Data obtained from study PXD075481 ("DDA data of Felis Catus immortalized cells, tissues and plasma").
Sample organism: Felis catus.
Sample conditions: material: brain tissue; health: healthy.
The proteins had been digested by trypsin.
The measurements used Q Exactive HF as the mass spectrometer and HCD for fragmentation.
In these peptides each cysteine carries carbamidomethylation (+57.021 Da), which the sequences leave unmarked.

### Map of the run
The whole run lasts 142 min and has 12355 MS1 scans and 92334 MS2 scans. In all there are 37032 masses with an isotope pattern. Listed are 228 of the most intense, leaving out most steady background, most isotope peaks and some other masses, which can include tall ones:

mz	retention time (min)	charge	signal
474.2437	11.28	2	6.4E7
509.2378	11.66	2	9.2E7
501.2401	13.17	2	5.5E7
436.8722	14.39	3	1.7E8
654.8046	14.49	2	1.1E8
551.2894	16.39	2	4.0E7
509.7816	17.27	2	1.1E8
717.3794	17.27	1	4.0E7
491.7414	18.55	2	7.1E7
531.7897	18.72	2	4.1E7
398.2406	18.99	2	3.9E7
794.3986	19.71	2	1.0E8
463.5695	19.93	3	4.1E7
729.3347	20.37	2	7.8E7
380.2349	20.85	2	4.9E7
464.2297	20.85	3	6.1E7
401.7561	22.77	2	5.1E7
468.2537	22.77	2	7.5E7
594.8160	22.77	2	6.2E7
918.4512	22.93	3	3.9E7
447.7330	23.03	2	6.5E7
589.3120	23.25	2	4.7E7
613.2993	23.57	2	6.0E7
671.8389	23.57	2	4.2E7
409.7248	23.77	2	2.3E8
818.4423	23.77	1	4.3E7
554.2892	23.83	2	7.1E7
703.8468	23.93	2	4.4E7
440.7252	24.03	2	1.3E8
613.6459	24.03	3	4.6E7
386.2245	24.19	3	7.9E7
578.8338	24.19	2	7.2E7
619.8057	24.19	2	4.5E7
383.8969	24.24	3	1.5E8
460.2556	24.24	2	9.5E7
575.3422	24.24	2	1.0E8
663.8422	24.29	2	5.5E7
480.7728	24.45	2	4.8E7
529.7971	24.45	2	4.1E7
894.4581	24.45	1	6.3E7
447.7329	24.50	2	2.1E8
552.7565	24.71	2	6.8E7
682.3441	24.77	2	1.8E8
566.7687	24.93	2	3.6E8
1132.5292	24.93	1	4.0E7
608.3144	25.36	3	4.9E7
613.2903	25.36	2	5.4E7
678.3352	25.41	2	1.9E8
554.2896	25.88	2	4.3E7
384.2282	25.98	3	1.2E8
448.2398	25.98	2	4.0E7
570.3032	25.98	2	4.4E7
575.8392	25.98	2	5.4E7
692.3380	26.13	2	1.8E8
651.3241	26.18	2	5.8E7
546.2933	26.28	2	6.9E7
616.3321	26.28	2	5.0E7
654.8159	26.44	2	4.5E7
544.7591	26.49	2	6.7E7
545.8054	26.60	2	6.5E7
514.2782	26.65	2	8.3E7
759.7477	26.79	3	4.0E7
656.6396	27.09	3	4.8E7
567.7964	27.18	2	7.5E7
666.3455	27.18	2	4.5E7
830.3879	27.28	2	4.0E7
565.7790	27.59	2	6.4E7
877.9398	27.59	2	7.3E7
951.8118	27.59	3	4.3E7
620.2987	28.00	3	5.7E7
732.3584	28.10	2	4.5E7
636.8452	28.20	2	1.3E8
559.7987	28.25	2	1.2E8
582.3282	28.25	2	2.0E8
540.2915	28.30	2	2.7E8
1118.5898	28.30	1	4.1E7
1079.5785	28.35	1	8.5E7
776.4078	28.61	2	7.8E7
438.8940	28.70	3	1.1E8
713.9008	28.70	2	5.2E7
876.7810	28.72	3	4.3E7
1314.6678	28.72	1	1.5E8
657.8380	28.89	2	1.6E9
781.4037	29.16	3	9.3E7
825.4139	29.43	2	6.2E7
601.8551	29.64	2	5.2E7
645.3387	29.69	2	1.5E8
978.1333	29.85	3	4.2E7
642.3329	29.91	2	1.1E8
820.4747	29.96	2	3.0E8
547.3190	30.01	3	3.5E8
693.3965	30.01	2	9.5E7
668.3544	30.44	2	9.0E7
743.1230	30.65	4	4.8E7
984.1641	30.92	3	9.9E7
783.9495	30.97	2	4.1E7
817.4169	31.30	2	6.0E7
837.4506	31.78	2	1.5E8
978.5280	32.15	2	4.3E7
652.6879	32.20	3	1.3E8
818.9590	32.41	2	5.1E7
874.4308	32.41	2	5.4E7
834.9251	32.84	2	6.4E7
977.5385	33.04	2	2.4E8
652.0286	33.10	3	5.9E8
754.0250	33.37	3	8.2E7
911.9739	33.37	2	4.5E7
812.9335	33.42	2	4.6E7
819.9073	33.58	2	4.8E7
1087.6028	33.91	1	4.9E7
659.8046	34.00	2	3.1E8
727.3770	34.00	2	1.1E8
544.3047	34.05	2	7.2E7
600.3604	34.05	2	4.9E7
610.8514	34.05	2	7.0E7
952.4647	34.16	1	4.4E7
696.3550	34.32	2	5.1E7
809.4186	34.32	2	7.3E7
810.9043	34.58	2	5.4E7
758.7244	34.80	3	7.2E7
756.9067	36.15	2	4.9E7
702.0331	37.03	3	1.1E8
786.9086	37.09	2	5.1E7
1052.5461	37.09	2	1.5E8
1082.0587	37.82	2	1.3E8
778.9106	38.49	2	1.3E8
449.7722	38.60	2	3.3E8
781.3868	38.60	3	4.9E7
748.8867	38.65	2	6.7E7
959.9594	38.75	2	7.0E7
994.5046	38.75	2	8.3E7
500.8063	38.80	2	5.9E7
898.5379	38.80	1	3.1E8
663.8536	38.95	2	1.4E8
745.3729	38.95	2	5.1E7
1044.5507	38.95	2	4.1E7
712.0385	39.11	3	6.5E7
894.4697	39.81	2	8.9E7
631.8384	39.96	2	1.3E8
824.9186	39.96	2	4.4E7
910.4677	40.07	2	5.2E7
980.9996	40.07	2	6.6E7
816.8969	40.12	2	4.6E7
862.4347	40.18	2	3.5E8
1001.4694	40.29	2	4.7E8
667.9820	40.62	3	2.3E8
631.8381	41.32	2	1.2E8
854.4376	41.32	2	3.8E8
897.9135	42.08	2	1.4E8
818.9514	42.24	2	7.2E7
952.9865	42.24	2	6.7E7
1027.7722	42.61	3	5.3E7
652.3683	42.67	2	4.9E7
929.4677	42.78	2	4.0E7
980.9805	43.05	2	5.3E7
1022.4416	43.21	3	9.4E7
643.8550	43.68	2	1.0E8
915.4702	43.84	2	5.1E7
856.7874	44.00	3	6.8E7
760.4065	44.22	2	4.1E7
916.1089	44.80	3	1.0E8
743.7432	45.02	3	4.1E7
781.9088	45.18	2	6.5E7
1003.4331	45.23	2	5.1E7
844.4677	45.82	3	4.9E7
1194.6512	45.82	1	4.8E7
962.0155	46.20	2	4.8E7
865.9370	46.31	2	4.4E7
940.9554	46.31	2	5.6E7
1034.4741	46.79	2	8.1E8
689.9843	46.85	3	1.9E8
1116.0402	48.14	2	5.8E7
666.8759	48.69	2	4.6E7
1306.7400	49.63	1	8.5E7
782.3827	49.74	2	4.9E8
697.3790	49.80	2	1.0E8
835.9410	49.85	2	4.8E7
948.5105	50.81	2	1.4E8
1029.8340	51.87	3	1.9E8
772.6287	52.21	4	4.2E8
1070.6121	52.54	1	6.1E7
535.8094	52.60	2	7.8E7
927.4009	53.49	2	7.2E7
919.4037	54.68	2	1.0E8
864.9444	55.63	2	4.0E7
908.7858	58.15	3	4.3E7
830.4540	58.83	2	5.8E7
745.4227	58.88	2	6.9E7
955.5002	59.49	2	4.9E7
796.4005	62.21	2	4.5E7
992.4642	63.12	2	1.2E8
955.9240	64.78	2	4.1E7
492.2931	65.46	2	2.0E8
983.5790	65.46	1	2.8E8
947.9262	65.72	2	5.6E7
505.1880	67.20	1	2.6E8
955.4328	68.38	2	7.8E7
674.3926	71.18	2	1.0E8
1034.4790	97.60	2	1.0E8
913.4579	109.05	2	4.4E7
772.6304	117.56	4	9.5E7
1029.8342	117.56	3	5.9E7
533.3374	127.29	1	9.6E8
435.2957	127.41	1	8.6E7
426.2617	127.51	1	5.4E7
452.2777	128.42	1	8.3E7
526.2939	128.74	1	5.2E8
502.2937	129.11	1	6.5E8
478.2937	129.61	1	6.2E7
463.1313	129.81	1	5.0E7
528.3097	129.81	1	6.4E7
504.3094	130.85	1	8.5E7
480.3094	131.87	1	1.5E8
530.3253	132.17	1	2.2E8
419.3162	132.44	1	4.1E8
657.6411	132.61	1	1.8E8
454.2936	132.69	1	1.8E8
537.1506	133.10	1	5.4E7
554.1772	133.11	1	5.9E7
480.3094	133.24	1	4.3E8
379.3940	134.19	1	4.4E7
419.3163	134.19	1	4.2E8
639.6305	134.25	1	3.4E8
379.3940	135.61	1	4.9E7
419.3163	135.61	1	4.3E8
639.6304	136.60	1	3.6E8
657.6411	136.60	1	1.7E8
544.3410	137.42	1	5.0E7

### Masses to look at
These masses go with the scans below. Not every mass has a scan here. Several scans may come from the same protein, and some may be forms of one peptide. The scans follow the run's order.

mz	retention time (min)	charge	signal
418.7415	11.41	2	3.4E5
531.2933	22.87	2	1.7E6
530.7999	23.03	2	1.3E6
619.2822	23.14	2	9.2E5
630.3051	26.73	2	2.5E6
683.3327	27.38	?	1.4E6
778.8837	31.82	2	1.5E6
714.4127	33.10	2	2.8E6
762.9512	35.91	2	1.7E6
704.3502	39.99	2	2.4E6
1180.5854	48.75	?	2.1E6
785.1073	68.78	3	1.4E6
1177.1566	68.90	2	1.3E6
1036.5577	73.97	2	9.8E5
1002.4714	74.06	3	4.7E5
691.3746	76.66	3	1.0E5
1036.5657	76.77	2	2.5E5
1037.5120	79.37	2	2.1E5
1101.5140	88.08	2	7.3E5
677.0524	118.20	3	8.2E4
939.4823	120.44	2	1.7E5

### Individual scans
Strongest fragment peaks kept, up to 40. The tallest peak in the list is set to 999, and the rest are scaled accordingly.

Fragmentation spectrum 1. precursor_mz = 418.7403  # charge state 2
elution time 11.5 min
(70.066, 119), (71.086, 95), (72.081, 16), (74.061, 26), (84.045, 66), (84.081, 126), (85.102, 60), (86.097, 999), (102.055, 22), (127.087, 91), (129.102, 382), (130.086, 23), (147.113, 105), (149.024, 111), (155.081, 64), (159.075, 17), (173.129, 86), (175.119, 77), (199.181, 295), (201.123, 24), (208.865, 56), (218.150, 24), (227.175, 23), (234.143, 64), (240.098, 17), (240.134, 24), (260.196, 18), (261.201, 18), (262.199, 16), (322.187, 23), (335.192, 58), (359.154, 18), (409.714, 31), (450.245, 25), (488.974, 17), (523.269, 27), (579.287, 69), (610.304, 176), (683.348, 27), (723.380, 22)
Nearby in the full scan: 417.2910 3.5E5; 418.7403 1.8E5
Explained peaks: 147.113 -> y1, 234.143 -> y2, 335.192 -> y3, 523.269 -> y5, 610.304 -> y6, 723.380 -> y7, 227.175 -> b2, 129.102 -> y1-H2O, 130.086 -> y1-NH3, 199.181 -> a2, 173.129 -> internal-LS-CO, 201.123 -> internal-LS, 74.061 -> immonium T, 84.081 -> immonium K-NH3, 86.097 -> immonium L/I
Potential peptides:
* ILSSTTSK (prob. 0.99)

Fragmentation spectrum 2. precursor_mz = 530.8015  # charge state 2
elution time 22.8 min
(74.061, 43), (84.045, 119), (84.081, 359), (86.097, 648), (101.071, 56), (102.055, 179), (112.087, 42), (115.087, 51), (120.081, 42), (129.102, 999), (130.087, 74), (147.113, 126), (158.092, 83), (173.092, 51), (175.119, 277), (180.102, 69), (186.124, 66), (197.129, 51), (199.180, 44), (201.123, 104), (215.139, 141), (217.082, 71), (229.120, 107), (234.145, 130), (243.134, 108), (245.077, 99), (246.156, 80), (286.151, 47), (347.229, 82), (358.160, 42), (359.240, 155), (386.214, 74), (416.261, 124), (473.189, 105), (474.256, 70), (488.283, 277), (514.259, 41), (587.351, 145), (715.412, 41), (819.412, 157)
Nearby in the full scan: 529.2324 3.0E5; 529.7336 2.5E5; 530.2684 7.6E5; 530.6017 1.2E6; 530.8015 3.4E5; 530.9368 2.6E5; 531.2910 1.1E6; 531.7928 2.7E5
Explained peaks: 147.113 -> y1, 234.145 -> y2, 347.229 -> y3, 819.412 -> y7, 474.256 -> y8(2+), 129.102 -> y1-H2O, 130.087 -> y1-NH3, 358.160 -> internal-DEL, 473.189 -> internal-DELD, 84.045 -> immonium E-H2O, 84.081 -> immonium K-NH3, 86.097 -> immonium L/I, 102.055 -> immonium E
Potential peptides:
* LKDELDISK (prob. 0.99)

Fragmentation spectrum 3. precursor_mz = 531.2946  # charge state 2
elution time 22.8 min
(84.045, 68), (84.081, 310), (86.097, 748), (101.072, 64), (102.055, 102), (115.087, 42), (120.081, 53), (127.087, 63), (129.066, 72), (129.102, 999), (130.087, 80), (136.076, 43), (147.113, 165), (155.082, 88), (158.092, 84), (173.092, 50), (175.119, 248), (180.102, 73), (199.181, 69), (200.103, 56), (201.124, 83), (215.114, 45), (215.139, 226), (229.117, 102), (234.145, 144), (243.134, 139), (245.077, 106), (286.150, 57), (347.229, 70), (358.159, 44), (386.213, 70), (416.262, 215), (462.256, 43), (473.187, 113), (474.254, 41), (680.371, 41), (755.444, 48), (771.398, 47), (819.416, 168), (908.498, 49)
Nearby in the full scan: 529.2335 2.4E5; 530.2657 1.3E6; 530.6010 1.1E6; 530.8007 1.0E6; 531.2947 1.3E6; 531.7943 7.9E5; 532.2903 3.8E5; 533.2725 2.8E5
Explained peaks: 147.113 -> y1, 234.145 -> y2, 347.229 -> y3, 462.256 -> y4, 819.416 -> y7, 474.254 -> y8(2+), 129.102 -> y1-H2O, 130.087 -> y1-NH3, 358.159 -> internal-DEL, 473.187 -> internal-DELD, 84.045 -> immonium E-H2O, 84.081 -> immonium K-NH3, 86.097 -> immonium L/I, 102.055 -> immonium E
Potential peptides:
* LKDELDISK isolated at M+1 (prob. 0.99)

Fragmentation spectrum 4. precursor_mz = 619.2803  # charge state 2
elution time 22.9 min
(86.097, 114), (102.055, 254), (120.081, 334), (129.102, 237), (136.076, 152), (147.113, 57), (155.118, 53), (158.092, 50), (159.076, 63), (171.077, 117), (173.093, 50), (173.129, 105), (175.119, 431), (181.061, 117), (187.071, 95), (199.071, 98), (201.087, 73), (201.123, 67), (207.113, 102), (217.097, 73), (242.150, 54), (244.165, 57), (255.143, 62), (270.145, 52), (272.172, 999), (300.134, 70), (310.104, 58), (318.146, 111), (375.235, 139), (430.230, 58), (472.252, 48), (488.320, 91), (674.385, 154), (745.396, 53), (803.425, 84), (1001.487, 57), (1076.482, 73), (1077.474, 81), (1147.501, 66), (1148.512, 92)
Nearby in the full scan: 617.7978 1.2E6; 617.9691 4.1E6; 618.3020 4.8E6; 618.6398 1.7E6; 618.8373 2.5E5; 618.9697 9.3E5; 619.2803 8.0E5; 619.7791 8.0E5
Explained peaks: 175.119 -> y1, 745.396 -> y6, 201.087 -> b2, 158.092 -> y1-NH3, 102.055 -> a1, 173.093 -> a2, 86.097 -> immonium L/I, 136.076 -> immonium Y
Potential peptides:
* EAYELQAEER (prob. 0.65)
* TSGCSQRCGPK (prob. 0.05)
More than one sequence is compatible with the scan.

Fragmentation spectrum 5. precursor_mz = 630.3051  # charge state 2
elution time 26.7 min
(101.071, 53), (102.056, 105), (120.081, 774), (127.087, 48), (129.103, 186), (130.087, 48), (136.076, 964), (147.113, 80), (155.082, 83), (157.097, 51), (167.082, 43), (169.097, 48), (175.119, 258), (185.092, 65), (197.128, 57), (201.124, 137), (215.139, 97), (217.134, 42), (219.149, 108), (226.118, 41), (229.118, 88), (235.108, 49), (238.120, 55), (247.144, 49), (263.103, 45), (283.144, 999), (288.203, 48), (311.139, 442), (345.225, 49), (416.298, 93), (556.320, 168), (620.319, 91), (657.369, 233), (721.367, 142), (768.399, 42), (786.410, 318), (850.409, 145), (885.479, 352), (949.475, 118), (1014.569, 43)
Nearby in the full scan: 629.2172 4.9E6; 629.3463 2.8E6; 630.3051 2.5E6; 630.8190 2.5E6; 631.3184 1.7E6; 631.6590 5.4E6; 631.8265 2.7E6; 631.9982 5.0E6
Explained peaks: 175.119 -> y1, 345.225 -> y3, 620.319 -> y6, 721.367 -> y7, 850.409 -> y8, 949.475 -> y9, 311.139 -> b2, 556.320 -> y6-CH4SO, 657.369 -> y7-CH4SO, 786.410 -> y8-CH4SO, 885.479 -> y9-CH4SO, 283.144 -> a2, 201.124 -> internal-VE-CO, 219.149 -> internal-FV-CO, 229.118 -> internal-VE, 247.144 -> internal-FV, 102.056 -> immonium E, 120.081 -> immonium F, 136.076 -> immonium Y
Potential peptides:
* YFVETGAM[Oxidation]AVR (prob. 0.99)

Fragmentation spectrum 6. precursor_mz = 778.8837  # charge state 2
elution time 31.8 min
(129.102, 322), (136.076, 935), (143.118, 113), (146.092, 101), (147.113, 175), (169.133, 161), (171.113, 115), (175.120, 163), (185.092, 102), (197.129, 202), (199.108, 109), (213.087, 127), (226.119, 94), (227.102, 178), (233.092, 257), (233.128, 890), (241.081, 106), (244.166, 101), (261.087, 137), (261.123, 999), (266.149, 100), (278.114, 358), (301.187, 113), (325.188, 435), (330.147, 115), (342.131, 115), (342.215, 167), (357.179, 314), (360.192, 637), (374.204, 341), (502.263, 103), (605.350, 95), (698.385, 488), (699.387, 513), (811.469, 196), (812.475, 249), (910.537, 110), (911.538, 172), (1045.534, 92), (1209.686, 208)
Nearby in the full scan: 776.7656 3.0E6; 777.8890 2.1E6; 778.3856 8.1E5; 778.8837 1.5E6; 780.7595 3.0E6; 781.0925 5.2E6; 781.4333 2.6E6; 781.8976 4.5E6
Explained peaks: 147.113 -> y1, 1045.534 -> y9, 171.113 -> b2, 129.102 -> y1-H2O, 143.118 -> a2
Potential peptides:
* VADPEIEEGLVEEK (prob. 0.60)

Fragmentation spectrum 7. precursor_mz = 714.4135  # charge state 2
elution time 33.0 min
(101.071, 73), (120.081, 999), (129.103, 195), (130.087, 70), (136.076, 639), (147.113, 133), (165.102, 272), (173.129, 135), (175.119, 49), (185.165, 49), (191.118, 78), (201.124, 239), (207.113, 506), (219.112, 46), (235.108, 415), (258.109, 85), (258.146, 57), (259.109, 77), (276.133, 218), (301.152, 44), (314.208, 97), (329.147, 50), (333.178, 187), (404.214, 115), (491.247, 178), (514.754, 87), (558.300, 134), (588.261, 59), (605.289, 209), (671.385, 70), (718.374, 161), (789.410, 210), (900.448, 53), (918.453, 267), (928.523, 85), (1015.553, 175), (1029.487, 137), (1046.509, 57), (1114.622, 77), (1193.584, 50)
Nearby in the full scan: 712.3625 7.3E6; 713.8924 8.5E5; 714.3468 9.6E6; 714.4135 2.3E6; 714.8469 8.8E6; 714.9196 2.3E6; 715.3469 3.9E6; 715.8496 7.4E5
Explained peaks: 175.119 -> y1, 558.300 -> y5, 671.385 -> y6, 928.523 -> y9, 1015.553 -> y10, 1114.622 -> y11, 201.124 -> b2, 314.208 -> b3, 173.129 -> a2, 101.071 -> immonium Q
Potential peptides:
* SIIVSGTVLPSAQR (prob. 0.99)
Probably mixed in: YAFQEALNSAGEK, 2+, precursor 714.34. Ions: 147.113 -> y1, 235.108 -> b2, 333.178 -> y3, 404.214 -> y4, 491.247 -> y5, 605.289 -> y6, 718.374 -> y7, 789.410 -> y8, 918.453 -> y9, 1046.509 -> y10, 1193.584 -> y11

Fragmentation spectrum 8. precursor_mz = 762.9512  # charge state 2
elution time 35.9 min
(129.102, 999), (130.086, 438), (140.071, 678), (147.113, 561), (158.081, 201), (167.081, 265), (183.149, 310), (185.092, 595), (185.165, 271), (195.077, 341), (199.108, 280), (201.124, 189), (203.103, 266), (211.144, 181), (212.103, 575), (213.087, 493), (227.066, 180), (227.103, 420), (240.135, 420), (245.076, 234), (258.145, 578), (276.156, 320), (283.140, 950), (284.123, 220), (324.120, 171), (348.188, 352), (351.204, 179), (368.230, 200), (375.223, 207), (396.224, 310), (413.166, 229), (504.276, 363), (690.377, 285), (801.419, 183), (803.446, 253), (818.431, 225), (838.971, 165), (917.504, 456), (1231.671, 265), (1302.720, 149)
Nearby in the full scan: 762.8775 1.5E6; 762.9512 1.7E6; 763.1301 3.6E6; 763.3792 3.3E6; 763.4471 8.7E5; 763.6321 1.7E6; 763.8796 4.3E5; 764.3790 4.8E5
Explained peaks: 147.113 -> y1, 348.188 -> y4, 504.276 -> y6, 690.377 -> y8, 818.431 -> y9, 917.504 -> y10, 129.102 -> y1-H2O, 130.086 -> y1-NH3, 801.419 -> y9-NH3, 185.165 -> a2, 283.140 -> internal-PNA, 396.224 -> internal-LPNA
Potential peptides:
* VLPNAIVQSVGVSGGK (prob. 0.90)

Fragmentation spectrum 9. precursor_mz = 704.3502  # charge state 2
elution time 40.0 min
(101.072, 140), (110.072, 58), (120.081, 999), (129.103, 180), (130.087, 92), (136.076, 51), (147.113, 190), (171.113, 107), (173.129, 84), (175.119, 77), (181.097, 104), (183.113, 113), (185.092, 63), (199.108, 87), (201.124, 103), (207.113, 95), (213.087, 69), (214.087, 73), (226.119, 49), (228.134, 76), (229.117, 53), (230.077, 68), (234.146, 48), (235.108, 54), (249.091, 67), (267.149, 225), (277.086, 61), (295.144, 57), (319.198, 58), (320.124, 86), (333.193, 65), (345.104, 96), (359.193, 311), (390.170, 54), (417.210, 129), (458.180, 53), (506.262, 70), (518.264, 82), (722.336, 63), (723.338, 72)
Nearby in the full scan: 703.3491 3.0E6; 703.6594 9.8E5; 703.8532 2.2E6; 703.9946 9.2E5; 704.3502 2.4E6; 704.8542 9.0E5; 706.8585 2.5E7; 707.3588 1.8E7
Explained peaks: 147.113 -> y1, 333.193 -> y2, 277.086 -> b2, 390.170 -> b3, 129.103 -> y1-H2O, 130.087 -> y1-NH3, 213.087 -> b2-CH4SO, 249.091 -> a2
Potential peptides:
* M[Oxidation]ELEETINVWK (prob. 0.90)

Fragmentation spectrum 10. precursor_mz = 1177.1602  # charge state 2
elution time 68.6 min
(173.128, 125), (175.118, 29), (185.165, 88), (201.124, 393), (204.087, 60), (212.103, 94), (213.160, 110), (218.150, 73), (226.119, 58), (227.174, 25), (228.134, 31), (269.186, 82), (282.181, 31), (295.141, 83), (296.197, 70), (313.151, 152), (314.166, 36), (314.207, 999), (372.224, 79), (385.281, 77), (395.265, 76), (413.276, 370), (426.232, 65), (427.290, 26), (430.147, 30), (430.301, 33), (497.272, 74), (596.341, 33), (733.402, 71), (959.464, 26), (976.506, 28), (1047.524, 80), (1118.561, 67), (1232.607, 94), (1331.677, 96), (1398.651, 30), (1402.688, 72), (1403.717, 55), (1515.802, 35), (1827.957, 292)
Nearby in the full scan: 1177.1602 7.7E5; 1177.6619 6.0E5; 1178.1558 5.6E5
Explained peaks: 218.150 -> y2, 430.301 -> y4, 733.402 -> y7, 976.506 -> y9, 1047.524 -> y10, 1118.561 -> y11, 1232.607 -> y12, 1331.677 -> y13, 1515.802 -> y15, 1827.957 -> y18, 201.124 -> b2, 314.207 -> b3, 413.276 -> b4, 959.464 -> y9-NH3, 296.197 -> b3-H2O, 395.265 -> b4-H2O, 173.128 -> a2, 385.281 -> a4, 185.165 -> internal-LV-CO, 212.103 -> internal-PN, 213.160 -> internal-LV, 227.174 -> internal-LL, 295.141 -> internal-PNT-H2O, 313.151 -> internal-PNT, 426.232 -> internal-IPNT, 497.272 -> internal-PNTLA, 596.341 -> internal-PNTLAV
Potential peptides:
* SLLVIPNTLAVNAAQDSTDLVAK (prob. 0.99)

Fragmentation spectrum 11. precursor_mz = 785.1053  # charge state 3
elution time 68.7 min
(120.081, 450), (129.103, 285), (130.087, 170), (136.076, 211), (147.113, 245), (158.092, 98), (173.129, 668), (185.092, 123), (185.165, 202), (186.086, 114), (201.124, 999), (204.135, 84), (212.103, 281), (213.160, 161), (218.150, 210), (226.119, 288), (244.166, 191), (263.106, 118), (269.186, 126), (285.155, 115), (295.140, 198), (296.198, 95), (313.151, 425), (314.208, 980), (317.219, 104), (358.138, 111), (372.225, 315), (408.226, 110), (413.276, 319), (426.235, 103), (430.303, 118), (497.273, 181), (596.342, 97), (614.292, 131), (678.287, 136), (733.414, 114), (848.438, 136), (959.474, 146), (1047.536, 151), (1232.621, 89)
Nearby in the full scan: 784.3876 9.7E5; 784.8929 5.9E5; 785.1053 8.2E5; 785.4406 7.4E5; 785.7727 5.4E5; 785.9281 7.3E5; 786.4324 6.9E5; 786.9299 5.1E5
The same neutral mass as scan 10, in a different charge state and at about the same time. The peaks in common include that scan's b2, b3, b4, y2, y4, y7, y10 and y12.
Explained peaks: 147.113 -> y1, 218.150 -> y2, 317.219 -> y3, 430.303 -> y4, 733.414 -> y7, 848.438 -> y8, 1047.536 -> y10, 1232.621 -> y12, 201.124 -> b2, 314.208 -> b3, 413.276 -> b4, 129.103 -> y1-H2O, 130.087 -> y1-NH3, 959.474 -> y9-NH3, 296.198 -> b3-H2O, 173.129 -> a2, 158.092 -> internal-NA-CO, 185.165 -> internal-LV-CO, 186.086 -> internal-NA, 212.103 -> internal-PN, 213.160 -> internal-LV, 285.155 -> internal-AVN, 295.140 -> internal-PNT-H2O, 313.151 -> internal-PNT, 426.235 -> internal-IPNT, 497.273 -> internal-PNTLA, 596.342 -> internal-PNTLAV
Potential peptides:
* SLLVIPNTLAVNAAQDSTDLVAK (prob. 0.99)

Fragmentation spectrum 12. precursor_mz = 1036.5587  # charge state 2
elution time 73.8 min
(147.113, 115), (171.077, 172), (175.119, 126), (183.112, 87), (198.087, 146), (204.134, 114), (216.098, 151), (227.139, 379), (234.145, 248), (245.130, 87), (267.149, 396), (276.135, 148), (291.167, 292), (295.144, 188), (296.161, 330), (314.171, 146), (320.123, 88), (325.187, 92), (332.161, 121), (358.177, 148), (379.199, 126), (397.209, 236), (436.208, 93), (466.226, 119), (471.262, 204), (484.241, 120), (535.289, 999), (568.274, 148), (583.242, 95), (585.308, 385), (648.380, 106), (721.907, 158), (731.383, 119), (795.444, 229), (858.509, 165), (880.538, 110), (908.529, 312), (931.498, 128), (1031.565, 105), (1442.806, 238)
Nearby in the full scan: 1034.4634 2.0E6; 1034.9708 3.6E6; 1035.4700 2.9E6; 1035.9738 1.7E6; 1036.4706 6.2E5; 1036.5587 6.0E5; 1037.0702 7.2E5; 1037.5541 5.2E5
Explained peaks: 147.113 -> y1, 204.134 -> y2, 291.167 -> y3, 535.289 -> y5, 858.509 -> y8, 1442.806 -> y13, 721.907 -> y13(2+), 227.139 -> b2, 314.171 -> b3, 296.161 -> b3-H2O, 397.209 -> b4-H2O, 484.241 -> b5-H2O, 198.087 -> internal-SQ-H2O, 216.098 -> internal-SQ, 245.130 -> internal-PF, 325.187 -> internal-LNP, 332.161 -> internal-PFS, 358.177 -> internal-PPY, 471.262 -> internal-PPYL, 585.308 -> internal-PPYLN
Potential peptides:
* [Acetyl]-ALSTSQPPYLNPIIPFSGK (prob. 0.99)

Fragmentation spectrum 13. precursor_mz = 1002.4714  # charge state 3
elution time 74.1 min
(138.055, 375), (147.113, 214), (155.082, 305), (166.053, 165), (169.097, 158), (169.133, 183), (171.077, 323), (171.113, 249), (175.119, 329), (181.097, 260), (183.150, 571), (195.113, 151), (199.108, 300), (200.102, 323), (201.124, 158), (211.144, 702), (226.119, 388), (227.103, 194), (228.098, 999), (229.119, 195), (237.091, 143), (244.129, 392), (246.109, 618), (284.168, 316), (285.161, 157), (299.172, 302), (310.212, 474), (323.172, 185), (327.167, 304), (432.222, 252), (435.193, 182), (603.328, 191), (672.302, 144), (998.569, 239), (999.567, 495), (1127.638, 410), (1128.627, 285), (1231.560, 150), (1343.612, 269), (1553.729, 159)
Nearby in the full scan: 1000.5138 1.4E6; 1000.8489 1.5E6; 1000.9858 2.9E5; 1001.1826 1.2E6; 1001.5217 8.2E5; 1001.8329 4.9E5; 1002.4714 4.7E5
Explained peaks: 175.119 -> y1, 1343.612 -> y12, 672.302 -> y12(2+), 1553.729 -> y14
Potential peptides:
* LLNQEEGEYYNVPIPEGDEEGNVELR (prob. 0.25)

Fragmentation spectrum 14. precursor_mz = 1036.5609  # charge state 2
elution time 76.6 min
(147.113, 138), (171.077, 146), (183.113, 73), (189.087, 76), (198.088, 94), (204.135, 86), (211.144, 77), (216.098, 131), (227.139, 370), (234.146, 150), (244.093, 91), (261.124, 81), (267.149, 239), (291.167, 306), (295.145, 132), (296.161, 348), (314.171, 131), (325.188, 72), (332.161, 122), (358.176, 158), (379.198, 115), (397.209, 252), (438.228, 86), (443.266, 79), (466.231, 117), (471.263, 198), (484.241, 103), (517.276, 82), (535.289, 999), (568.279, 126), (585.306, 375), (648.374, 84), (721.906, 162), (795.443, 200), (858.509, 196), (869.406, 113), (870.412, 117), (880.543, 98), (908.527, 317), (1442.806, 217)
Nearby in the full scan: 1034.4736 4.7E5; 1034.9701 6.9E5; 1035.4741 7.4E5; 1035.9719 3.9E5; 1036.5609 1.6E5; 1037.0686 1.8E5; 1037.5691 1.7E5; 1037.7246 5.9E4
The same precursor as scan 12, but 3 min later. The peaks in common include that scan's b3, y1, y2, y3, y5, y8, y13 and y13(2+).
Explained peaks: 147.113 -> y1, 204.135 -> y2, 291.167 -> y3, 535.289 -> y5, 648.374 -> y6, 858.509 -> y8, 1442.806 -> y13, 721.906 -> y13(2+), 227.139 -> b2, 314.171 -> b3, 517.276 -> y5-H2O, 296.161 -> b3-H2O, 397.209 -> b4-H2O, 484.241 -> b5-H2O, 171.077 -> internal-ST-H2O, 189.087 -> internal-ST, 198.088 -> internal-SQ-H2O, 211.144 -> internal-PI, 216.098 -> internal-SQ, 261.124 -> internal-PY, 325.188 -> internal-LNP, 332.161 -> internal-PFS, 358.176 -> internal-PPY, 471.263 -> internal-PPYL, 585.306 -> internal-PPYLN
Potential peptides:
* [Acetyl]-ALSTSQPPYLNPIIPFSGK (prob. 0.99)

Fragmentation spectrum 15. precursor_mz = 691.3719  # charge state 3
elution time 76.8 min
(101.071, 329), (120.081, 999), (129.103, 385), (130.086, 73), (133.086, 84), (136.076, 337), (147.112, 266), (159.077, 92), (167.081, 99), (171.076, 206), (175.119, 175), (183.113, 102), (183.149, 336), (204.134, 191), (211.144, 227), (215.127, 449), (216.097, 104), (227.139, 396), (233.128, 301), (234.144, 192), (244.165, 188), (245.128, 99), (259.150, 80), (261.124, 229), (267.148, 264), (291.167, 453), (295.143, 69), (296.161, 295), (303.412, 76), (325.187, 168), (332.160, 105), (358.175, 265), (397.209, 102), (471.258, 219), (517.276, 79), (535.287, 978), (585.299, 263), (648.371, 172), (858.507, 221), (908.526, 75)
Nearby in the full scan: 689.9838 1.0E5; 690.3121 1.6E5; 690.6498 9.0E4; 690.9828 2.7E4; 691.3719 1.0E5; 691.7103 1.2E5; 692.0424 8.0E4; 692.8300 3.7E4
Same neutral mass as scan 12, at another charge, but 3 min later. Recurring here: that scan's b2, y1, y2, y3, y5 and y8.
Explained peaks: 147.112 -> y1, 204.134 -> y2, 291.167 -> y3, 535.287 -> y5, 648.371 -> y6, 858.507 -> y8, 227.139 -> b2, 129.103 -> y1-H2O, 130.086 -> y1-NH3, 517.276 -> y5-H2O, 296.161 -> b3-H2O, 397.209 -> b4-H2O, 183.149 -> internal-PI-CO, 211.144 -> internal-PI, 216.097 -> internal-SQ, 233.128 -> internal-PY-CO, 245.128 -> internal-PF, 261.124 -> internal-PY, 325.187 -> internal-LNP, 332.160 -> internal-PFS, 358.175 -> internal-PPY, 471.258 -> internal-PPYL, 585.299 -> internal-PPYLN, 101.071 -> immonium Q, 120.081 -> immonium F, 136.076 -> immonium Y
Potential peptides:
* [Acetyl]-ALSTSQPPYLNPIIPFSGK (prob. 0.90)

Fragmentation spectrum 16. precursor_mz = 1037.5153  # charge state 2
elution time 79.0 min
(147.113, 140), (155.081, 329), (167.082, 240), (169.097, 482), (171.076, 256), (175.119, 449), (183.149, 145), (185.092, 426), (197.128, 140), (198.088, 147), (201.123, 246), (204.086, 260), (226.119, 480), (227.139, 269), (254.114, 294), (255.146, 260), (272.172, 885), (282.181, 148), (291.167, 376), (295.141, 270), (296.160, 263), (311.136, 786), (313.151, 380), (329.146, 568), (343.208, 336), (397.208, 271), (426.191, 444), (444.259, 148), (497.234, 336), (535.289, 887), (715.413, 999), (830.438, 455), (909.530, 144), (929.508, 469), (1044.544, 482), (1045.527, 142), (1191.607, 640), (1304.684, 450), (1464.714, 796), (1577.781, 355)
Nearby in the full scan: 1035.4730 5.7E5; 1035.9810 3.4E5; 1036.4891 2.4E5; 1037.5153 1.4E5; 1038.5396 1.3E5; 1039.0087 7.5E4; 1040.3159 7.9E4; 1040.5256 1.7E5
Explained peaks: 175.119 -> y1, 272.172 -> y2, 343.208 -> y3, 444.259 -> y4, 715.413 -> y7, 830.438 -> y8, 929.508 -> y9, 1044.544 -> y10, 1191.607 -> y11, 1304.684 -> y12, 1464.714 -> y13, 1577.781 -> y14, 185.092 -> b2, 329.146 -> b4, 426.191 -> b5, 497.234 -> b6, 255.146 -> y2-NH3, 167.082 -> b2-H2O, 254.114 -> b3-H2O, 311.136 -> b4-H2O, 155.081 -> internal-GP, 169.097 -> internal-PA, 226.119 -> internal-GPA, 282.181 -> internal-PAL, 313.151 -> internal-ASGP
Potential peptides:
* [Acetyl]-AASGPALCLFDVDGTLTAPR (prob. 0.99)

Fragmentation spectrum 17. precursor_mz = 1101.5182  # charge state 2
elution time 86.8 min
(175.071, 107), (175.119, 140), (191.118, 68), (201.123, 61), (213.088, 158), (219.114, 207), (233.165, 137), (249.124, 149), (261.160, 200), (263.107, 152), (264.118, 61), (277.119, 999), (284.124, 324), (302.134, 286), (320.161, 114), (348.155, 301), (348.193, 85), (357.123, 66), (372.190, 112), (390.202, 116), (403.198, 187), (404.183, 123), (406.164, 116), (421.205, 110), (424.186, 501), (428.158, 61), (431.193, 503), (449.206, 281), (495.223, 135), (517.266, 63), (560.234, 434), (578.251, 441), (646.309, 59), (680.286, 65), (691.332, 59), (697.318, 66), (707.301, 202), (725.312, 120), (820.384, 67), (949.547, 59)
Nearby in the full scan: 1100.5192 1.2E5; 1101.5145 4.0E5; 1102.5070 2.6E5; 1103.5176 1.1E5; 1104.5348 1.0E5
Explained peaks: 175.119 -> y1, 949.547 -> y9, 357.123 -> b3-NH3, 428.158 -> b4-NH3
Potential peptides:
* CNVASSAACSSASSLGLGLAYR (prob. 0.60)
* HGQTAAHLACEHRSPTCLR (prob. 0.05)
More than one sequence is compatible with the scan.

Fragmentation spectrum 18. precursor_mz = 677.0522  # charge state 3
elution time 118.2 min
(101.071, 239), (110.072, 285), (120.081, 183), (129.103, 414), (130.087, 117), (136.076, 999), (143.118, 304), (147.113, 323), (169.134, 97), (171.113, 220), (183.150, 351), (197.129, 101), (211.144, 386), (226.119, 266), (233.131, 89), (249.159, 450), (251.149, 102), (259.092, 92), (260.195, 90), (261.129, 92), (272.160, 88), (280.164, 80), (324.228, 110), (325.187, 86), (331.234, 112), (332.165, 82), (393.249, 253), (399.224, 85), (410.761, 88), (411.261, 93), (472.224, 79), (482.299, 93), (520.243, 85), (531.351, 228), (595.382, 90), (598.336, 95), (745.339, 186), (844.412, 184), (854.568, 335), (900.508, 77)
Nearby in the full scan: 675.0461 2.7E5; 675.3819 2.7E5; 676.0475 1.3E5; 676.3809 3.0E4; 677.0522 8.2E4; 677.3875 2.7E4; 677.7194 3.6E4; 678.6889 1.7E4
Explained peaks: 147.113 -> y1, 260.195 -> y2, 331.234 -> y3, 531.351 -> y5, 854.568 -> y8, 520.243 -> b4, 745.339 -> b6, 844.412 -> b7, 129.103 -> y1-H2O, 130.087 -> y1-NH3, 249.159 -> a2, 183.150 -> internal-PL-CO, 211.144 -> internal-PL, 226.119 -> internal-PQ, 272.160 -> internal-SIA, 324.228 -> internal-PLI, 325.187 -> internal-PQV, 332.165 -> internal-M[Oxidation]LA, 411.261 -> internal-PLIS, 472.224 -> internal-PQVM[Oxidation], 595.382 -> internal-PLISIA, 101.071 -> immonium Q, 136.076 -> immonium Y
Potential peptides:
* IYQDPQVM[Oxidation]LAPLISIALK (prob. 0.90)

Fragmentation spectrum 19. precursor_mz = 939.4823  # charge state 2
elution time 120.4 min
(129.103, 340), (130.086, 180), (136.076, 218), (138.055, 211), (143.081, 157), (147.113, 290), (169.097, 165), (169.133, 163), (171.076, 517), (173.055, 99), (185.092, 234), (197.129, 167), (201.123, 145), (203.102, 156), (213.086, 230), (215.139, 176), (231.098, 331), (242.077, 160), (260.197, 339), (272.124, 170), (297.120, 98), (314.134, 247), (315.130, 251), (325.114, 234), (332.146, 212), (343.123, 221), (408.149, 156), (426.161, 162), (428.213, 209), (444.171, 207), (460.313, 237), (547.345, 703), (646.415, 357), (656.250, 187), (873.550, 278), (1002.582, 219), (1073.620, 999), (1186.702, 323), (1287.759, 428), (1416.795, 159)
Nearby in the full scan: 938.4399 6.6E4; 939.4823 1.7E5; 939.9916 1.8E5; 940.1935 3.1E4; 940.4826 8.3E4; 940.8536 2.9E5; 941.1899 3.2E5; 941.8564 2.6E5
Explained peaks: 147.113 -> y1, 260.197 -> y2, 460.313 -> y4, 547.345 -> y5, 646.415 -> y6, 1002.582 -> y9, 1073.620 -> y10, 1186.702 -> y11, 1287.759 -> y12, 1416.795 -> y13, 173.055 -> b2, 129.103 -> y1-H2O, 130.086 -> y1-NH3, 242.077 -> b3-H2O, 343.123 -> b4-H2O, 444.171 -> b5-H2O, 185.092 -> internal-TT-H2O, 197.129 -> internal-TI-H2O, 201.123 -> internal-SI, 203.102 -> internal-TT, 213.086 -> internal-TE-H2O, 215.139 -> internal-TI, 231.098 -> internal-TE, 297.120 -> internal-AEN-H2O, 314.134 -> internal-TTE-H2O, 315.130 -> internal-AEN, 332.146 -> internal-TTE, 428.213 -> internal-IAEN
Potential peptides:
* GDSTTETIAENIVSSILK (prob. 0.99)

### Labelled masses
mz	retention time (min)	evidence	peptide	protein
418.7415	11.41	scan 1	ILSSTTSK	INA
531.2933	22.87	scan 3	LKDELDISK isolated at M+1	BCAP31
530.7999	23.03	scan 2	LKDELDISK	BCAP31
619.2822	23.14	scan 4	EAYELQAEER (uncertain)	SYNM, if the peptide is right
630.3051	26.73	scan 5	YFVETGAM[Oxidation]AVR	TCP1
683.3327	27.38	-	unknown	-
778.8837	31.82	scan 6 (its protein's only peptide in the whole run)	VADPEIEEGLVEEK (uncertain)	CAMK4, if the peptide is right (rests on one peptide)
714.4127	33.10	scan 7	SIIVSGTVLPSAQR	Galectin (M3WB02)
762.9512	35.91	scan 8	VLPNAIVQSVGVSGGK	AIFM1
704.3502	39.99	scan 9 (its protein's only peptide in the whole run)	M[Oxidation]ELEETINVWK	NDUFA6 (rests on one peptide)
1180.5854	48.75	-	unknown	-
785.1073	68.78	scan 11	SLLVIPNTLAVNAAQDSTDLVAK	TCP1
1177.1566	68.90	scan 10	SLLVIPNTLAVNAAQDSTDLVAK	TCP1
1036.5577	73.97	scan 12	[Acetyl]-ALSTSQPPYLNPIIPFSGK	Galectin (M3WB02)
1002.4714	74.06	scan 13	LLNQEEGEYYNVPIPEGDEEGNVELR (only a guess)	PRKCA, if the peptide is right
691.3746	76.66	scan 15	[Acetyl]-ALSTSQPPYLNPIIPFSGK	Galectin (M3WB02)
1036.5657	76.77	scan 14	[Acetyl]-ALSTSQPPYLNPIIPFSGK	Galectin (M3WB02)
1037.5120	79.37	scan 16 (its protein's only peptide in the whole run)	[Acetyl]-AASGPALCLFDVDGTLTAPR	PMM2 (rests on one peptide)
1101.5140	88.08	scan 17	CNVASSAACSSASSLGLGLAYR (uncertain)	INA, if the peptide is right
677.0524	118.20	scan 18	IYQDPQVM[Oxidation]LAPLISIALK	PGM1
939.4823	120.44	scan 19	GDSTTETIAENIVSSILK	SYNM

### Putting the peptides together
- Scans 5, 10 and 11: 2 peptides of T-complex protein 1 subunit alpha (TCP1, A0ABI7Z4U7). These scans cover residues 313-323 and 458-480 of its 570 residues.
- Scans 7, 12, 14 and 15: 2 peptides of Galectin (M3WB02). These scans cover residues 2-20 and 241-254 of its 356 residues.